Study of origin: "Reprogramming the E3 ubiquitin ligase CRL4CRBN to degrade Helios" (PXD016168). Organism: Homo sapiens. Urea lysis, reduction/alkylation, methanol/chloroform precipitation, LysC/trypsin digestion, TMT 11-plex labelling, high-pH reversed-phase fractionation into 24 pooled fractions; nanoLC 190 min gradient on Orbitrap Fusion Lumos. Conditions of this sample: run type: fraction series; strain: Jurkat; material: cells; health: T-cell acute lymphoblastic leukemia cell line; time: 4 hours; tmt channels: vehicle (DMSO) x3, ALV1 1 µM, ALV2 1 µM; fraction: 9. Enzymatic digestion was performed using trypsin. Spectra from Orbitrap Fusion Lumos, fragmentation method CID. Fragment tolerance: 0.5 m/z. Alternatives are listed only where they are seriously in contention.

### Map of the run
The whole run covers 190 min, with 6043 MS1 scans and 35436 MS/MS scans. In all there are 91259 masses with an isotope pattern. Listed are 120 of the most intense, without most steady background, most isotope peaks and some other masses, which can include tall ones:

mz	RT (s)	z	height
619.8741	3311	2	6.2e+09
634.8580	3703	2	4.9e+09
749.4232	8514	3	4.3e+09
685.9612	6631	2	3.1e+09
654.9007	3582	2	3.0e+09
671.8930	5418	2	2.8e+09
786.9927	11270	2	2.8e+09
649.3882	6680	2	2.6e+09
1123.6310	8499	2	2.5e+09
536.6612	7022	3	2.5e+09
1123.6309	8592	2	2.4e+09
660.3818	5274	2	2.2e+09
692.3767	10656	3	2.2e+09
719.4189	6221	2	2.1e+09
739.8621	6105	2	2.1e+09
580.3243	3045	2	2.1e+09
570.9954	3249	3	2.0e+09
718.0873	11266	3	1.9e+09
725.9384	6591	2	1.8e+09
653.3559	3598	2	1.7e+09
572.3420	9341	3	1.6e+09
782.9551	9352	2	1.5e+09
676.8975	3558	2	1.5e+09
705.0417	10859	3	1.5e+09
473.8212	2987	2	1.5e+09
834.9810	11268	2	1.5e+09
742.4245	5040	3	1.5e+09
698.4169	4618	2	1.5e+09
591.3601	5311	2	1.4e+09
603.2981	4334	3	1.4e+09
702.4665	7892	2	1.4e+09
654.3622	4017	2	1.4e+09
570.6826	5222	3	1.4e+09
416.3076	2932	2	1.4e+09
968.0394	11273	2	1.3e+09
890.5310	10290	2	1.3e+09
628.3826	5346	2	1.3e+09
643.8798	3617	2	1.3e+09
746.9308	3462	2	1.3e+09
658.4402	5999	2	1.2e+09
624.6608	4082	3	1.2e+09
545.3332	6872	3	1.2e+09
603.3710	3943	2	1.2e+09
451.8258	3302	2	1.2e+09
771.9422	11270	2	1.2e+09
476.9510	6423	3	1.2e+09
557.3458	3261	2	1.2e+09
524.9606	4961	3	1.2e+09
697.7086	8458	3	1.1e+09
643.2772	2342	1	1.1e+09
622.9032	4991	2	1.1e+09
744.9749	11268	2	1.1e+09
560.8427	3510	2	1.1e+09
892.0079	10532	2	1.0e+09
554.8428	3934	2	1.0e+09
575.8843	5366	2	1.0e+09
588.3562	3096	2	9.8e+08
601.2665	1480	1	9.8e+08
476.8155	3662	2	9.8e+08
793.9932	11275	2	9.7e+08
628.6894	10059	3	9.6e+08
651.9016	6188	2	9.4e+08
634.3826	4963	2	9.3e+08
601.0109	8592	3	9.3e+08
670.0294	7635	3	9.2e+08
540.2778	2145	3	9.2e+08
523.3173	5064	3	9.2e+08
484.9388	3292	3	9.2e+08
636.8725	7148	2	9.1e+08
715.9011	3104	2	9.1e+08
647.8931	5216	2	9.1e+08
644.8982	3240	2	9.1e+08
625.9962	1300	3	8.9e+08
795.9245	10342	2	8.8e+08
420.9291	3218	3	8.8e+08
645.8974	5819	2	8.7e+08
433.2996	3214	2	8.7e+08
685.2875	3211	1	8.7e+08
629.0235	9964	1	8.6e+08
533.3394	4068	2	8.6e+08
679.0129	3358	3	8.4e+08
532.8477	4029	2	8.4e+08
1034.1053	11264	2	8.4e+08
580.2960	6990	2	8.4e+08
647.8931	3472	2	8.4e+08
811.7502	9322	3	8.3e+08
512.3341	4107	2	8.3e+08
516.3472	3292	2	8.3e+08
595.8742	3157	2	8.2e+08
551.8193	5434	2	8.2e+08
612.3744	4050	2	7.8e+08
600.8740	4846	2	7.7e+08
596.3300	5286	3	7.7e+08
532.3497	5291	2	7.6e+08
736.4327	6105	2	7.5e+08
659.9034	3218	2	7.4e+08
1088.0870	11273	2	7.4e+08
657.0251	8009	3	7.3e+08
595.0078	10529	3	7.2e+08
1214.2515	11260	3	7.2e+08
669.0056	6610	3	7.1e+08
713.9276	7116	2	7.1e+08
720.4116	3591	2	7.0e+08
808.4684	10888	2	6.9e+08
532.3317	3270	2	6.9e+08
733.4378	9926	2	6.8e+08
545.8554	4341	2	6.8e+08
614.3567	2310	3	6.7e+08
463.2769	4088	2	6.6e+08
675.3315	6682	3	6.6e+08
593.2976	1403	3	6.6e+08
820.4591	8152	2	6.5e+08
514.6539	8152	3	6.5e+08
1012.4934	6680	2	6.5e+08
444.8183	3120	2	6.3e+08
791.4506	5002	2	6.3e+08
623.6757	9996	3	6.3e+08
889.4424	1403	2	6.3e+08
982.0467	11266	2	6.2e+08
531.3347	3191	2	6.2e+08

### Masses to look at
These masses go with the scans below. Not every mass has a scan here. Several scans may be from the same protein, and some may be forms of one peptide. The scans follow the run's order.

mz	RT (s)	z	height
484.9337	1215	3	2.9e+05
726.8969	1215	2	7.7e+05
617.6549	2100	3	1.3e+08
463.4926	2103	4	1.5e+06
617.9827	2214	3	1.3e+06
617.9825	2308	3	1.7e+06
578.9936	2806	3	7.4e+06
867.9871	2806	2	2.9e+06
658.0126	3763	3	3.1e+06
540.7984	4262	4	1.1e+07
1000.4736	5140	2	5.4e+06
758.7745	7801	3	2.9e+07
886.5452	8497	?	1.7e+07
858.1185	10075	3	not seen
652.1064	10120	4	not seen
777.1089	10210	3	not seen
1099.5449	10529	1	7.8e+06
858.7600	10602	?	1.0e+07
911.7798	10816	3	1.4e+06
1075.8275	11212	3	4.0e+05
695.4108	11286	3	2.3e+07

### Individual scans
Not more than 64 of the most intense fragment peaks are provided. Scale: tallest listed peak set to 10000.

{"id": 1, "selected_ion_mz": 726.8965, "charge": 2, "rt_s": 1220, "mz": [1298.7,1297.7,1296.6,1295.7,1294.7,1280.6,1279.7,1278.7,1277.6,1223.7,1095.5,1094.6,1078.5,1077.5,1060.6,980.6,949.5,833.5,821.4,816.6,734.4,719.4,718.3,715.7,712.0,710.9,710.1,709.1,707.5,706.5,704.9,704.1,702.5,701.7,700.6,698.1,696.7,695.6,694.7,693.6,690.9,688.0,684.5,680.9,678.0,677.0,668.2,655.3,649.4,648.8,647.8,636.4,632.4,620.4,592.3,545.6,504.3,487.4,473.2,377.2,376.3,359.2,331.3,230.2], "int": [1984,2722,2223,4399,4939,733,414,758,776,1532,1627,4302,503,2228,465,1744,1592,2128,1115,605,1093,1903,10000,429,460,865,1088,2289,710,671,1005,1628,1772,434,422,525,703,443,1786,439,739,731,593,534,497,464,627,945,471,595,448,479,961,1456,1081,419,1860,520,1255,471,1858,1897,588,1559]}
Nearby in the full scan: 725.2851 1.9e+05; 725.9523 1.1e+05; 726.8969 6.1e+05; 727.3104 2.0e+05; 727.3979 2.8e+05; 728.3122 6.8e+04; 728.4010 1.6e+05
Fragment annotation: a1 = 331.3; b1 = 359.2; y1 = 376.3; y1 iso1 = 377.2; b2 = 473.2; y2-NH3 = 487.4; y2 = 504.3; a3 = 592.3; b3 = 620.4; y3 = 632.4; prec-H2O++ = 718.3; b4 = 734.4; b5 = 821.4; y5 = 833.5; b6 = 949.5; y6 = 980.6; b7-NH3 = 1060.6; b7 = 1077.5; b7 iso1 = 1078.5; y7 = 1094.6; y7 iso1 = 1095.5
Ranked matches:
1) (+229.16)-ENFNSQQK(+229.16)	secure

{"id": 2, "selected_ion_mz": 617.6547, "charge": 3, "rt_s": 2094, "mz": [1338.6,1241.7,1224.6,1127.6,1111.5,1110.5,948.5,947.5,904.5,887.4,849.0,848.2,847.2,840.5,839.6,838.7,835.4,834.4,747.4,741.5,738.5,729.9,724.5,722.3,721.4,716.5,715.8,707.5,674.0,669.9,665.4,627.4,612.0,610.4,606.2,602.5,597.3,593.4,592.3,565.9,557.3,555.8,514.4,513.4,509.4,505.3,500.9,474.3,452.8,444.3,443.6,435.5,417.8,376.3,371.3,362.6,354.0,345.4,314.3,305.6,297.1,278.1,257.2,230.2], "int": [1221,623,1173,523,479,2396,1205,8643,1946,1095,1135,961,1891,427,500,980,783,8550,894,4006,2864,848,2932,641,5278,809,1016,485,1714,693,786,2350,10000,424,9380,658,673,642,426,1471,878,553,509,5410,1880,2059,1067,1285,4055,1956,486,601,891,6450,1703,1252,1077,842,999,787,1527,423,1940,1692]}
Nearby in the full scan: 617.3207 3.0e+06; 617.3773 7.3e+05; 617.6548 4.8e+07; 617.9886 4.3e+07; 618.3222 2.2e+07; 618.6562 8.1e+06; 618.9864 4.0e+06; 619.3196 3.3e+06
Fragment annotation: y2++ = 257.2; y3++ = 314.3; y4++ = 371.3; y1 = 376.3; b5++ = 417.8; y5++ = 452.8; b6++ = 474.3; b2 = 505.3; y6++ = 509.4; y2 = 513.4; y2 iso1 = 514.4; b7++ = 555.8; y7++ = 565.9; b3 = 592.3; y3-NH3 = 610.4; prec-H2O+++ = 612.0; y3 = 627.4; b9++ = 669.9; y9++ = 674.0; b4 = 721.4; b4 iso1 = 722.3; y4-NH3 = 724.5; b10++ = 738.5; y4 = 741.5; b5 = 834.4; b5 iso1 = 835.4; y5 = 904.5; b6 = 947.5; b6 iso1 = 948.5; b7 = 1110.5; b7 iso1 = 1111.5; b8 = 1224.6; y8-H2O = 1241.7; b9 = 1338.6
Ranked matches:
1) (+229.16)-C(+57.02)DSEILYNNHK(+229.16)	secure

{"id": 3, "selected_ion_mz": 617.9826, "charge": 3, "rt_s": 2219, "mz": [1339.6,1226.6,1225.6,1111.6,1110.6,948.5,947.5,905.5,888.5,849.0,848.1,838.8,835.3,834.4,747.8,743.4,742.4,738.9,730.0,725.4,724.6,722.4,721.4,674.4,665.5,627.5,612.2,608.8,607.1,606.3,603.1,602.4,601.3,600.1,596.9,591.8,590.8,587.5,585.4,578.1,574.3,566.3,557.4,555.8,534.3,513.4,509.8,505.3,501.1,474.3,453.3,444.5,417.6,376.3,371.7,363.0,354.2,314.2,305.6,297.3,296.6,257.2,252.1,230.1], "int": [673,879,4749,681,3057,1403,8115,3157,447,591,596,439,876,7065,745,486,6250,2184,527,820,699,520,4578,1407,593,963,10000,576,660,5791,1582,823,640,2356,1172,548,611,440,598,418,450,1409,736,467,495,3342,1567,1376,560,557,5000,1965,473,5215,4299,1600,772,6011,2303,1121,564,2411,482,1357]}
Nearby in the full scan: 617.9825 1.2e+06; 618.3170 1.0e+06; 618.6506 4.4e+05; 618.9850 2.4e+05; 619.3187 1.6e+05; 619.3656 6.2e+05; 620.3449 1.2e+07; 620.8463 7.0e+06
Relative to scan 2, this peptide measures about 0.98 Da heavier. The peaks in common include scan 2's y2++, y3, y3++, y4++, y5++, y6++, y7++ and y9++.
Fragment annotation: y2++ = 257.2; y3++ = 314.2; y4++ = 371.7; y1 = 376.3; y5++ = 453.3; b6++ = 474.3; b2 = 505.3; y6++ = 509.8; y2 = 513.4; b7++ = 555.8; y7++ = 566.3; b3-H2O = 574.3; prec-H2O+++ = 612.2; y3 = 627.5; y9-H2O++ = 665.5; y9++ = 674.4; b4 = 721.4; b4 iso1 = 722.4; y4-NH3 = 725.4; b10-H2O++ = 730.0; b10++ = 738.9; y4 = 742.4; y4 iso1 = 743.4; b5 = 834.4; b5 iso1 = 835.3; y5-NH3 = 888.5; y5 = 905.5; b6 = 947.5; b6 iso1 = 948.5; b7 = 1110.6; b7 iso1 = 1111.6; b8 = 1225.6; b8 iso1 = 1226.6; b9 = 1339.6
Ranked matches:
1) (+229.16)-C(+57.02)DSEILYN(+0.98)NHK(+229.16)	probable

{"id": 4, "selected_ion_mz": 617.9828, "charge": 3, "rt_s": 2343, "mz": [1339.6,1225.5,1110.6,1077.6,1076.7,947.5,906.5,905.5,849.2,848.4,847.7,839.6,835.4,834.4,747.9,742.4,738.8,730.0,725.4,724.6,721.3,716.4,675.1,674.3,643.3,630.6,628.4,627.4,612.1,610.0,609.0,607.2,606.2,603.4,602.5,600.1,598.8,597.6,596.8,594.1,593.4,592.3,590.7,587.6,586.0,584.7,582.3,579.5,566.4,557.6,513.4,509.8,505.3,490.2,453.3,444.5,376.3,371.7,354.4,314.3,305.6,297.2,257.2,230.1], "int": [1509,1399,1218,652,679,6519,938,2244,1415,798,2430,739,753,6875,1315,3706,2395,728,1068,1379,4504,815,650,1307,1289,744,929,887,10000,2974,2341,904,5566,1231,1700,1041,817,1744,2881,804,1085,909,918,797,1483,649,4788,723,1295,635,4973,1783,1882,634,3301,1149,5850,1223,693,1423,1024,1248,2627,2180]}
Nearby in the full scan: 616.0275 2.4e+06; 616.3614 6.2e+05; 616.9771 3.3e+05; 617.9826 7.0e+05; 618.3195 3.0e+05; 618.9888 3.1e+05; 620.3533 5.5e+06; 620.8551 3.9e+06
Same precursor as scan 3, but 2 min later. Shared peaks include that scan's y3, y3++, y4, y5, y5++, y6++, y7++ and y9++.
Fragment annotation: y2++ = 257.2; y3++ = 314.3; y1 = 376.3; y5++ = 453.3; b2 = 505.3; y6++ = 509.8; y2 = 513.4; y7++ = 566.4; b3 = 592.3; prec-H2O+++ = 612.1; y3 = 627.4; y9++ = 674.3; b4 = 721.3; b10-H2O++ = 730.0; b10++ = 738.8; y4 = 742.4; b5 = 834.4; b5 iso1 = 835.4; y5 = 905.5; y5 iso1 = 906.5; b6 = 947.5; b7 = 1110.6; b8 = 1225.5; b9 = 1339.6
Ranked matches:
1) (+229.16)-C(+57.02)DSEILYN(+0.98)NHK(+229.16)	probable
2) (+229.16)-C(+57.02)DSEILYNN(+0.98)HK(+229.16)	outside chance
Positional isomers that this scan does not fully resolve.

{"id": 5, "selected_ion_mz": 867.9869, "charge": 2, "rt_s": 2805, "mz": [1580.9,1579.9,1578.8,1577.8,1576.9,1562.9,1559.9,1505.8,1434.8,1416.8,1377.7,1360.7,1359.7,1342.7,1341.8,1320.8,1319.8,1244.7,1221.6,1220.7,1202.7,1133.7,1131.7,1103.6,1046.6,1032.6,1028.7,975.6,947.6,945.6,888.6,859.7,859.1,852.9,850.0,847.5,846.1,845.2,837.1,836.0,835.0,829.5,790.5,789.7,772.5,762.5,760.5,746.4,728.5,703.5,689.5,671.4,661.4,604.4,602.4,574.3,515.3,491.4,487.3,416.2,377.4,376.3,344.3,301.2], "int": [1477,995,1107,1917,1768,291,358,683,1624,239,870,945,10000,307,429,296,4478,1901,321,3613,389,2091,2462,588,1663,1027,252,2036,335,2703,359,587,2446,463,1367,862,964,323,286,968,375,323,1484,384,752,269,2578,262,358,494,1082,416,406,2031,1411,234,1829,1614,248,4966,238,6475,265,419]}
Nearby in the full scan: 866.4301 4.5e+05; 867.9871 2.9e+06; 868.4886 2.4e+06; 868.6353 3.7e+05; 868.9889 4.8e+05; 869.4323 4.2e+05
Fragment annotation: b1 = 301.2; y1 = 376.3; y1 iso1 = 377.4; b2 = 416.2; a3 = 487.3; y2 = 491.4; b3 = 515.3; a4 = 574.3; b4 = 602.4; y3 = 604.4; a5 = 661.4; b5-H2O = 671.4; b5 = 689.5; y4 = 703.5; y5 = 760.5; a6 = 762.5; b6-H2O = 772.5; b6 = 790.5; b7-H2O = 829.5; b7 = 847.5; prec-H2O++ = 859.1; y6 = 888.6; y7 = 945.6; a8 = 947.6; b8 = 975.6; y8-H2O = 1028.7; b9 = 1032.6; y8 = 1046.6; a10 = 1103.6; b10 = 1131.7; y9 = 1133.7; y10-H2O = 1202.7; y10 = 1220.7; y10 iso1 = 1221.6; b11 = 1244.7; y11 = 1319.8; y11 iso1 = 1320.8; b12-H2O = 1341.8; b12 = 1359.7; b12 iso1 = 1360.7; y12-H2O = 1416.8; y12 = 1434.8
Ranked matches:
1) (+229.16)-ADVSSTGQGVIDK(+229.16)	secure

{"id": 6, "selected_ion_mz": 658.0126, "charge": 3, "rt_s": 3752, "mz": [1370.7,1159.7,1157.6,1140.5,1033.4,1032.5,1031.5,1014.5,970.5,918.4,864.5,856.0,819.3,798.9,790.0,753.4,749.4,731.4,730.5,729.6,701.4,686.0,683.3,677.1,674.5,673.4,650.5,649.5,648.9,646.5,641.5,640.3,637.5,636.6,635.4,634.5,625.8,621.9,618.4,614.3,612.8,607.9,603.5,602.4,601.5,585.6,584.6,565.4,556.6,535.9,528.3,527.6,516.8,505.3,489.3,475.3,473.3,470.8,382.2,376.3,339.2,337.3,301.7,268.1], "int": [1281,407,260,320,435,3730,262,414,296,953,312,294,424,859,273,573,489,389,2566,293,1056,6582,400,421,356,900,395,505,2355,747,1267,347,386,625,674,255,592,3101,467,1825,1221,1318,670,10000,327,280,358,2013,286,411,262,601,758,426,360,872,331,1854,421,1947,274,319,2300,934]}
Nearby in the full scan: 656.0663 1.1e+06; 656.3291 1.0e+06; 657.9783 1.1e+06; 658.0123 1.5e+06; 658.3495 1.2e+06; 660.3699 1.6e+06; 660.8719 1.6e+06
Fragment annotation: y3++ = 301.7; y4++ = 337.3; y1 = 376.3; y7++ = 470.8; b2 = 473.3; y2 = 505.3; b7++ = 516.8; b8++ = 565.4; y3 = 602.4; y3 iso1 = 603.5; b9-H2O++ = 612.8; b9++ = 621.9; b10-H2O++ = 641.5; y4 = 673.4; y4 iso1 = 674.5; b11++ = 686.0; y5 = 730.5; y5 iso1 = 731.4; b13-H2O++ = 790.0; b13++ or y13-H2O++ = 798.9; b5 = 819.3; b6 = 918.4; b7-H2O = 1014.5; b7 = 1032.5; b7 iso1 = 1033.4; b11 = 1370.7
Ranked matches:
1) (+229.16)-QDAN(+0.98)C(+57.02)VNPLGAPEK(+229.16)	favoured
2) (+229.16)-Q(+0.98)DANC(+57.02)VNPLGAPEK(+229.16)	outside chance
Positional isomers that this scan does not fully resolve.

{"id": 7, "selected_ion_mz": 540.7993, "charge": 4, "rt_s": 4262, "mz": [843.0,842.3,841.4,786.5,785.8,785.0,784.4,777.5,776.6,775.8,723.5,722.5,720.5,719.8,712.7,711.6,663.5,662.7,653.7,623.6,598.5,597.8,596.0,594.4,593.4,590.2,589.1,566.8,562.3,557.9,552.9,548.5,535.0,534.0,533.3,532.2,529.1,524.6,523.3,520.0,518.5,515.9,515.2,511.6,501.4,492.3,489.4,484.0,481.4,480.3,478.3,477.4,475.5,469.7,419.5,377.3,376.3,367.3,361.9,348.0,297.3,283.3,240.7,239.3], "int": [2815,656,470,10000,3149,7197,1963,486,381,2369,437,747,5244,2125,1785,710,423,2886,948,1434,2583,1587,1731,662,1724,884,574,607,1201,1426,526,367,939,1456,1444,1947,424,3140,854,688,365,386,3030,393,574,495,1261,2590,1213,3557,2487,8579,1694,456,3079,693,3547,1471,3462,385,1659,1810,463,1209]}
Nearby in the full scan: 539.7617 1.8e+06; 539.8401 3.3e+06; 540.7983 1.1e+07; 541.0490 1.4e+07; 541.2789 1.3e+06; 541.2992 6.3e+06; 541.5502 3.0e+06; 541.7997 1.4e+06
Fragment annotation: y2++ = 239.3; b2++ = 240.7; b3++ = 297.3; b4++ = 361.9; b1 = 367.3; y1 = 376.3; y1 iso1 = 377.3; b5++ = 419.5; b10+++ = 475.5; y2 = 477.4; y2 iso1 = 478.3; b2 = 480.3; b2 iso1 = 481.4; b6++ = 484.0; b11+++ or y7-H2O++ = 524.6; b7++ = 548.5; b12+++ = 562.3; b3 = 593.4; b3 iso1 = 594.4; y8++ = 597.8; y9++ = 662.7; b10++ = 712.7; y10++ = 719.8; b4 = 722.5; b4 iso1 = 723.5; y11++ = 784.4
Ranked matches:
1) (+229.16)-HLLEDEEGRDFITK(+229.16)	secure

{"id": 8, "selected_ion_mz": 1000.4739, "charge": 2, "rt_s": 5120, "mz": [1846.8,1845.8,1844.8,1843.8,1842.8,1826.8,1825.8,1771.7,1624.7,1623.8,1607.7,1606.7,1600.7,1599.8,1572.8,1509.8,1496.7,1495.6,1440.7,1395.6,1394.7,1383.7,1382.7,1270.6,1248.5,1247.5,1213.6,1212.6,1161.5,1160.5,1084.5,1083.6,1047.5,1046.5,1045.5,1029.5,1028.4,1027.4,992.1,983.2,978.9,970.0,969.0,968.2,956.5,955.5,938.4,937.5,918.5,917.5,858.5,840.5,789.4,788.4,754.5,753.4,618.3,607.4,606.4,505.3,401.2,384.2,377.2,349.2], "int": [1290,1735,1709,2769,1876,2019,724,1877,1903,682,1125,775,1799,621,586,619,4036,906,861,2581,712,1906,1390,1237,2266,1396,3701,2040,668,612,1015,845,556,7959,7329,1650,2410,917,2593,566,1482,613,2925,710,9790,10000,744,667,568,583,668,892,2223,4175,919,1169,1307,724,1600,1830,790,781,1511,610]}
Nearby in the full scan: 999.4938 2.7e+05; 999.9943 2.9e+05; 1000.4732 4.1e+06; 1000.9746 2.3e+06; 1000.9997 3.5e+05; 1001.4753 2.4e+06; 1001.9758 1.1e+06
Fragment annotation: a1 = 349.2; b1 = 377.2; y3-NH3 = 384.2; y3 = 401.2; b2 = 505.3; b3 = 606.4; b3 iso1 = 607.4; y5 = 618.3; b4 = 753.4; y7 = 788.4; y7 iso1 = 789.4; b5 = 840.5; y8 = 917.5; b6-H2O = 937.5; b6-NH3 = 938.4; b6 = 955.5; y9-NH3 = 1028.4; y9-NH3 iso1 = 1029.5; y9 = 1045.5; b7 = 1083.6; y10 = 1160.5; b8 = 1212.6; y11 = 1247.5; b10 = 1382.7; y12 = 1394.7; y13 = 1495.6; b12 = 1599.8; y14-NH3 = 1606.7; y14 = 1623.8; b14 = 1825.8
Ranked matches:
1) (+229.16)-FQTFSDQEGLGC(+57.02)PER	secure

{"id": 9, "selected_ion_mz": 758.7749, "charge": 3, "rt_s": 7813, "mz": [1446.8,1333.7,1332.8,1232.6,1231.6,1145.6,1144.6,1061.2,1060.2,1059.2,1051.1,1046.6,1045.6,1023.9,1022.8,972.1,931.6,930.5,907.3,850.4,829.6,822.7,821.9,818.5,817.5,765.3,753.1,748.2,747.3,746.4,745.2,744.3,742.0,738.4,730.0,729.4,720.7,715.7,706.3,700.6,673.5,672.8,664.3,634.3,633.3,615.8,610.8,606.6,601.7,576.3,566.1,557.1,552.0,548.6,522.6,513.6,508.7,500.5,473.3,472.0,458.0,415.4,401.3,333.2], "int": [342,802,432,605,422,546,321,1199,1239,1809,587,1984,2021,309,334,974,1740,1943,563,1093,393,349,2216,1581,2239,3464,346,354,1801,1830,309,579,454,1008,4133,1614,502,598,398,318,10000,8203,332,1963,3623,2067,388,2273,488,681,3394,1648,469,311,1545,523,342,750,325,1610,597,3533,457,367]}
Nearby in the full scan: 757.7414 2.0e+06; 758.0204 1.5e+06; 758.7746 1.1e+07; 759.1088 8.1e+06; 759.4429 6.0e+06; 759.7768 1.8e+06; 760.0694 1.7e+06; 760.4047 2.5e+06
Fragment annotation: y3 = 333.2; b3++ = 415.4; b4++ = 472.0; b5++ = 522.6; b6++ = 566.1; y5 = 576.3; y6 = 633.3; y6 iso1 = 634.3; b8++ = 672.8; b2 = 700.6; y7-NH3 or b9++ = 729.4; y7 = 746.4; b10++ = 765.3; y8 = 817.5; b11++ = 821.9; b3 = 829.6; b12++ = 850.4; b13++ = 907.3; y9 = 930.5; y10 = 1045.6; y11 = 1144.6; y12 = 1231.6; y13 = 1332.8
Ranked matches:
1) (+229.16)-K(+229.16)IEITSVDLALGNETGR	secure

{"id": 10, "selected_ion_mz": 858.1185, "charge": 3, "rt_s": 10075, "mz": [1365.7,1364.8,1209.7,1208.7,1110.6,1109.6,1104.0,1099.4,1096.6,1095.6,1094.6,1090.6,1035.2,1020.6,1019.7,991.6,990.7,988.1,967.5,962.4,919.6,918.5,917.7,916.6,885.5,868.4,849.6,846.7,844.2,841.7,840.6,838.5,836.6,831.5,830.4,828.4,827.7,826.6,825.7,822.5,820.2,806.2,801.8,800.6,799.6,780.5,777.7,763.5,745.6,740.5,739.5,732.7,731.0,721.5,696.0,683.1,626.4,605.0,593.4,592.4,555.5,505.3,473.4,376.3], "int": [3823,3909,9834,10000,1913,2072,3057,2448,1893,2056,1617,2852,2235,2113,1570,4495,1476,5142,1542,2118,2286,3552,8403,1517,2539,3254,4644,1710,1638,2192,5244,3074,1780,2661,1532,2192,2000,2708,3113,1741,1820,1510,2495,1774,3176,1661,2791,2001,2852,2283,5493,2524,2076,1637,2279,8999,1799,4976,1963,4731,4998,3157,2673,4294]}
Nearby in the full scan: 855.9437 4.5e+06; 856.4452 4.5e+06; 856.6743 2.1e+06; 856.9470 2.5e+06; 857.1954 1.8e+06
Fragment annotation: y1 = 376.3; b3 = 473.4; y2 = 505.3; y3 = 592.4; y3 iso1 = 593.4; b9++ = 605.0; y10++ = 683.1; y4-H2O = 721.5; y11++ = 732.7; y4 or b12++ = 739.5; y12++ = 806.2; y5 = 838.5; b14++ = 868.4; b15++ = 917.7; b7 = 962.4; y6 = 967.5; y7 = 1095.6; b18++ = 1099.4; b8 = 1109.6; b9 = 1208.7; y10 = 1364.8; y10 iso1 = 1365.7
Ranked matches:
1) (+229.16)-ATATTTWM(+15.99)VPTAQEVFSEK(+229.16)	secure

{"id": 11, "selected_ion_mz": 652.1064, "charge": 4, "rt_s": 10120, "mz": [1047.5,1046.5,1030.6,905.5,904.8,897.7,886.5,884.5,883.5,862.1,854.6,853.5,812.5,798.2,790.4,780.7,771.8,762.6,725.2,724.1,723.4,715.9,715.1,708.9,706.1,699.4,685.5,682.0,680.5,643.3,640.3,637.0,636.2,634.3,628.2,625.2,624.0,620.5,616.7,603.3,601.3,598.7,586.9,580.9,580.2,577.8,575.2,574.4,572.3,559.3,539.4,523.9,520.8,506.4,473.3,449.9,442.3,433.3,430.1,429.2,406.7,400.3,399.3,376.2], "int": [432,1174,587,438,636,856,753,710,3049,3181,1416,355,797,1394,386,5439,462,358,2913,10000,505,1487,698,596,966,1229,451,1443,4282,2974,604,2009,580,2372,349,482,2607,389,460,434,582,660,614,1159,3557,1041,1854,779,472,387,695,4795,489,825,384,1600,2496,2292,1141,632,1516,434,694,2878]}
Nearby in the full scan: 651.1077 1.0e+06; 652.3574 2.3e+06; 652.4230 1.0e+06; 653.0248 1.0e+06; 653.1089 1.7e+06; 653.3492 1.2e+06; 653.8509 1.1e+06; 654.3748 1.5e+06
Fragment annotation: y1 = 376.2; b5++ = 406.7; y2 = 433.3; b6++ = 442.3; y7++ = 449.9; b2 = 473.3; y8++ = 506.4; b7++ = 523.9; y14+++ = 575.2; y9++ or b8++ = 580.2; y4 = 603.3; b9++ = 624.0; y10++ = 637.0; y11++ = 680.5; b4 = 699.4; y5-NH3 = 723.4; y12++ = 724.1; y13++ = 780.7; b12++ = 798.2; b5 = 812.5; b13++ = 854.6; y14++ = 862.1; b6 = 883.5; b6 iso1 = 884.5; y15++ = 897.7; b17++ = 1030.6; b7 = 1046.5; b7 iso1 = 1047.5
Ranked matches:
1) (+229.16)-QDPELAYISSNFITGHGIGK(+229.16)	secure

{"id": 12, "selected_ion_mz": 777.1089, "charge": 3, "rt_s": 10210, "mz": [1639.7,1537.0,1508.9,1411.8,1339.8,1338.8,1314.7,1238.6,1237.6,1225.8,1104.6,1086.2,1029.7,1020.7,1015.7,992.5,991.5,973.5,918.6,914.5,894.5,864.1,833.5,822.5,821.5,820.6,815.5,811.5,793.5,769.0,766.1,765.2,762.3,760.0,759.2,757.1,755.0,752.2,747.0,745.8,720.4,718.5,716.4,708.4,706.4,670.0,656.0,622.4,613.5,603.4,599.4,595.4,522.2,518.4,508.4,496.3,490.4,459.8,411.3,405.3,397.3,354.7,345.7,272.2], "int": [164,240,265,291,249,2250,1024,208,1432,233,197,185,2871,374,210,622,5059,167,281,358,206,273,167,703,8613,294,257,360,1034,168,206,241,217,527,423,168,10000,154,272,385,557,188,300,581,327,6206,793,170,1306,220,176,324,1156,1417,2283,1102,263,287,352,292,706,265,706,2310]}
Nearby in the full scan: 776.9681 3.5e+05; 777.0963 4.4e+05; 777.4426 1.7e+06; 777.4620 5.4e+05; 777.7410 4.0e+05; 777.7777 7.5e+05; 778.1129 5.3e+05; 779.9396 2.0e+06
Fragment annotation: y2 = 272.2; b4++ = 354.7; y7++ = 397.3; b5++ = 411.3; b6++ = 459.8; y9++ = 496.3; b7++ = 508.4; b3 = 595.4; b9++ = 613.5; b10++ = 670.0; y13++ = 706.4; b4 = 708.4; y14++ = 755.0; b12-H2O++ = 760.0; y7 or a5 = 793.5; y15++ = 811.5; b5 = 821.5; b5 iso1 = 822.5; y8 = 894.5; b15++ = 914.5; b6 = 918.6; y9 = 991.5; y9 iso1 = 992.5; b7 = 1015.7; b17-H2O++ = 1020.7; b17++ = 1029.7; y10 = 1104.6; b9 = 1225.8; y12 = 1314.7; b10 = 1338.8; b10 iso1 = 1339.8; y13 = 1411.8; y14 = 1508.9; b12 = 1537.0
Ranked matches:
1) (+229.16)-DLHILPPPLIPTPPPDDPR	secure

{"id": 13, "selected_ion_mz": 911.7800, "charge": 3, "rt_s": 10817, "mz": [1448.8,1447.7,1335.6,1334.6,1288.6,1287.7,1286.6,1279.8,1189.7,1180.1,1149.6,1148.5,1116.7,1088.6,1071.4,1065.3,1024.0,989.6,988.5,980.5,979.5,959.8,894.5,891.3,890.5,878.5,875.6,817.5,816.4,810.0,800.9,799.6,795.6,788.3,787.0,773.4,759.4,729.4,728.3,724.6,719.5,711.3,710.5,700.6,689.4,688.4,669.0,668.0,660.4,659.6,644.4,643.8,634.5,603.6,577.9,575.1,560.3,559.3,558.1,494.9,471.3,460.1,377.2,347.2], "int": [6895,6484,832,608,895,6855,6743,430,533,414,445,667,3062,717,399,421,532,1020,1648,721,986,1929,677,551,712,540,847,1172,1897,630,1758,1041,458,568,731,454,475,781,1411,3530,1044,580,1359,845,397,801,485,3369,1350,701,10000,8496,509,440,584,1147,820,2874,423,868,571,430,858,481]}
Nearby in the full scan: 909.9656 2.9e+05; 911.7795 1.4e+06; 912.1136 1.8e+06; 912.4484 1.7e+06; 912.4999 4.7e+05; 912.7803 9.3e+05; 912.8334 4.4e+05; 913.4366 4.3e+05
Fragment annotation: b1 = 377.2; b6++ = 494.9; y5 = 559.3; y5 iso1 = 560.3; b7++ = 575.1; y12++ = 643.8; b3 = 660.4; b9++ = 668.0; y6 = 688.4; y6 iso1 = 689.4; y13++ = 700.6; a4 = 719.5; b10++ = 724.6; y7 = 759.4; y8 = 816.4; y8 iso1 = 817.5; b5 = 875.6; b14++ = 959.8; y9 = 979.5; y9 iso1 = 980.5; b6 = 988.5; b6 iso1 = 989.6; b7 = 1148.5; b7 iso1 = 1149.6; y11 = 1189.7; y12 = 1286.6; y12 iso1 = 1287.7; b9 = 1334.6; b10 = 1447.7; b10 iso1 = 1448.8
Ranked matches:
1) (+229.16)-M(+15.99)PWSQLC(+57.02)GELPPLYGAEPEASR	secure

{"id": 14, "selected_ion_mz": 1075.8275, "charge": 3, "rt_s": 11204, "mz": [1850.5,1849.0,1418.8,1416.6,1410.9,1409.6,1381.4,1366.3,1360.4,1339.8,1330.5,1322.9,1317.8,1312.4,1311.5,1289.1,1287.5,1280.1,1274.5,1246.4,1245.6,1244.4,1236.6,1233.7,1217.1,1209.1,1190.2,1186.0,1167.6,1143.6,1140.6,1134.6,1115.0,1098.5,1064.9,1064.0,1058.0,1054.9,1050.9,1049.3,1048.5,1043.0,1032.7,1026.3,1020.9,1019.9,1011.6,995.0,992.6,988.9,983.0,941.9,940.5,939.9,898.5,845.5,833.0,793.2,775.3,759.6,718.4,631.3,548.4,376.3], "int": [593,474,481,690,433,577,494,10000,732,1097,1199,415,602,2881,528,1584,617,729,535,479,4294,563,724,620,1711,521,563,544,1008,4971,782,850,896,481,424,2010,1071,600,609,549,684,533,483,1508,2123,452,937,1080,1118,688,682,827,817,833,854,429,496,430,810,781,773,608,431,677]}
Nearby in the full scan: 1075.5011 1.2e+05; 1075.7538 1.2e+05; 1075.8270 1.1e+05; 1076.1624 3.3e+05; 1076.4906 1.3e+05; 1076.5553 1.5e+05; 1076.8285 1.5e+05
Fragment annotation: y1 = 376.3; b5 = 548.4; b6-H2O = 631.3; b7-H2O = 718.4; y12++ = 759.6; b8-H2O = 775.3; b8 = 793.2; y13++ = 833.0; y14++ = 898.5; b9 = 940.5; y15++ = 941.9; y16++ = 992.6; y17++ = 1020.9; b22++ = 1064.0; b11 = 1098.5; y19++ = 1115.0; y20-H2O++ = 1134.6; y20++ = 1143.6; b12-H2O = 1167.6; y21++ = 1217.1; y22-H2O++ = 1236.6; y22++ = 1245.6; y23-H2O++ = 1280.1; y23++ = 1289.1; y24-H2O++ = 1330.5; y24++ = 1339.8; y26-H2O++ = 1409.6; b28-H2O++ = 1416.6; y26++ = 1418.8
Ranked matches:
1) (+42.01)-SLFGTTSGFGTSGTSMFGSATTDNHNPM(+15.99)K(+229.16)	favoured
2) (+42.01)-SLFGTTSGFGTSGTSM(+15.99)FGSATTDNHNPMK(+229.16)	outside chance
Positional isomers that this scan does not fully resolve.

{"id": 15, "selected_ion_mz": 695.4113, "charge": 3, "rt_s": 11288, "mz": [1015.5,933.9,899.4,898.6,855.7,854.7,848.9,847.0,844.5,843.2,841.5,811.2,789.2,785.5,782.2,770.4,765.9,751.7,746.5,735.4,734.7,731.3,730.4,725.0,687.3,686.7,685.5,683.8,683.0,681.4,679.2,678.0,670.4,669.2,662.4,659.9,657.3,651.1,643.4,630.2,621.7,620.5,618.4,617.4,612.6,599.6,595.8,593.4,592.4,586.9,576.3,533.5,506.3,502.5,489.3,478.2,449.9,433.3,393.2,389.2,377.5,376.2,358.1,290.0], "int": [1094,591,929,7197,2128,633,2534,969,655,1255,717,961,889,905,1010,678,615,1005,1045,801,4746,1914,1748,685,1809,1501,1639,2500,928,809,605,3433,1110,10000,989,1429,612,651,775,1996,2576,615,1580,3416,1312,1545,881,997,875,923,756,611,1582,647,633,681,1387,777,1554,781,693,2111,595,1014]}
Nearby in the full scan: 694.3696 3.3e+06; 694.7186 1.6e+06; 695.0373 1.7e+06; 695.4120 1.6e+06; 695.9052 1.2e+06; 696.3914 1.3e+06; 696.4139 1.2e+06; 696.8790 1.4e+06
Fragment annotation: y2 = 290.0; y3 = 389.2; y4 = 502.5; b8++ = 506.3; b10-H2O++ = 612.6; y5 = 617.4; y5 iso1 = 618.4; b10++ = 621.7; b4 = 643.4; b11-H2O++ = 669.2; b11++ = 678.0; y6 = 730.4; b12++ = 734.7; b6 or y14++ = 785.5; b14++ = 848.9; b7 = 898.6; b7 iso1 = 899.4
Ranked matches:
1) (+229.16)-TALQAALLETLLDLVDR	secure

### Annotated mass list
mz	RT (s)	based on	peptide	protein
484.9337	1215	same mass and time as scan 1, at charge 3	(+229.16)-ENFNSQQK(+229.16)	DICER1
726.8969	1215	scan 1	(+229.16)-ENFNSQQK(+229.16)	DICER1
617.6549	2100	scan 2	(+229.16)-C(+57.02)DSEILYNNHK(+229.16)	PTPRC
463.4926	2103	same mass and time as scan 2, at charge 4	(+229.16)-C(+57.02)DSEILYNNHK(+229.16)	PTPRC
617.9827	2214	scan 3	(+229.16)-C(+57.02)DSEILYN(+0.98)NHK(+229.16)	PTPRC
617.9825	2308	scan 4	(+229.16)-C(+57.02)DSEILYN(+0.98)NHK(+229.16) (site uncertain)	PTPRC
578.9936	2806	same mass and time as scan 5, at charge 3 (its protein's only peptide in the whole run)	(+229.16)-ADVSSTGQGVIDK(+229.16)	NCOA3 (rests on one peptide)
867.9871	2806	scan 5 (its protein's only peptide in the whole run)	(+229.16)-ADVSSTGQGVIDK(+229.16)	NCOA3 (rests on one peptide)
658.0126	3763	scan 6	(+229.16)-QDAN(+0.98)C(+57.02)VNPLGAPEK(+229.16) (site uncertain)	PTPRC
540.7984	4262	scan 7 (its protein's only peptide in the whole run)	(+229.16)-HLLEDEEGRDFITK(+229.16)	TXLNGY (rests on one peptide)
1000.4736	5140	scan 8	(+229.16)-FQTFSDQEGLGC(+57.02)PER	CEP72
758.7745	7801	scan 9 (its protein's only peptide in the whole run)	(+229.16)-K(+229.16)IEITSVDLALGNETGR	TRAPPC11 (rests on one peptide)
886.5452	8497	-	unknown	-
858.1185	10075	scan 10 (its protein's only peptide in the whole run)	(+229.16)-ATATTTWM(+15.99)VPTAQEVFSEK(+229.16)	L3MBTL3 (rests on one peptide)
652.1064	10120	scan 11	(+229.16)-QDPELAYISSNFITGHGIGK(+229.16)	DICER1
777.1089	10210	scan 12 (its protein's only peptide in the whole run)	(+229.16)-DLHILPPPLIPTPPPDDPR	SNX15 (rests on one peptide)
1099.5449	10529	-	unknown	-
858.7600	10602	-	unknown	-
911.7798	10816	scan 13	(+229.16)-M(+15.99)PWSQLC(+57.02)GELPPLYGAEPEASR	CEP72
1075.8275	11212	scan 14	(+42.01)-SLFGTTSGFGTSGTSMFGSATTDNHNPM(+15.99)K(+229.16) (site uncertain)	RAE1
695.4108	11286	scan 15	(+229.16)-TALQAALLETLLDLVDR	CEP72

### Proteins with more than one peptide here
- Scans 1 and 11: 2 peptides of Endoribonuclease Dicer (DICER1, Q9UPY3). These scans cover residues 467-486 and 1608-1615 of its 1922 residues.
- Scans 2, 3, 4 and 6: 2 peptides of Receptor-type tyrosine-protein phosphatase C (PTPRC, P08575). These scans cover residues 367-377 and 1257-1270 of its 1306 residues.
- Scans 8, 13 and 15: 3 peptides of Centrosomal protein of 72 kDa (CEP72, Q9P209). These scans cover residues 268-289, 342-356 and 416-432 of its 647 residues.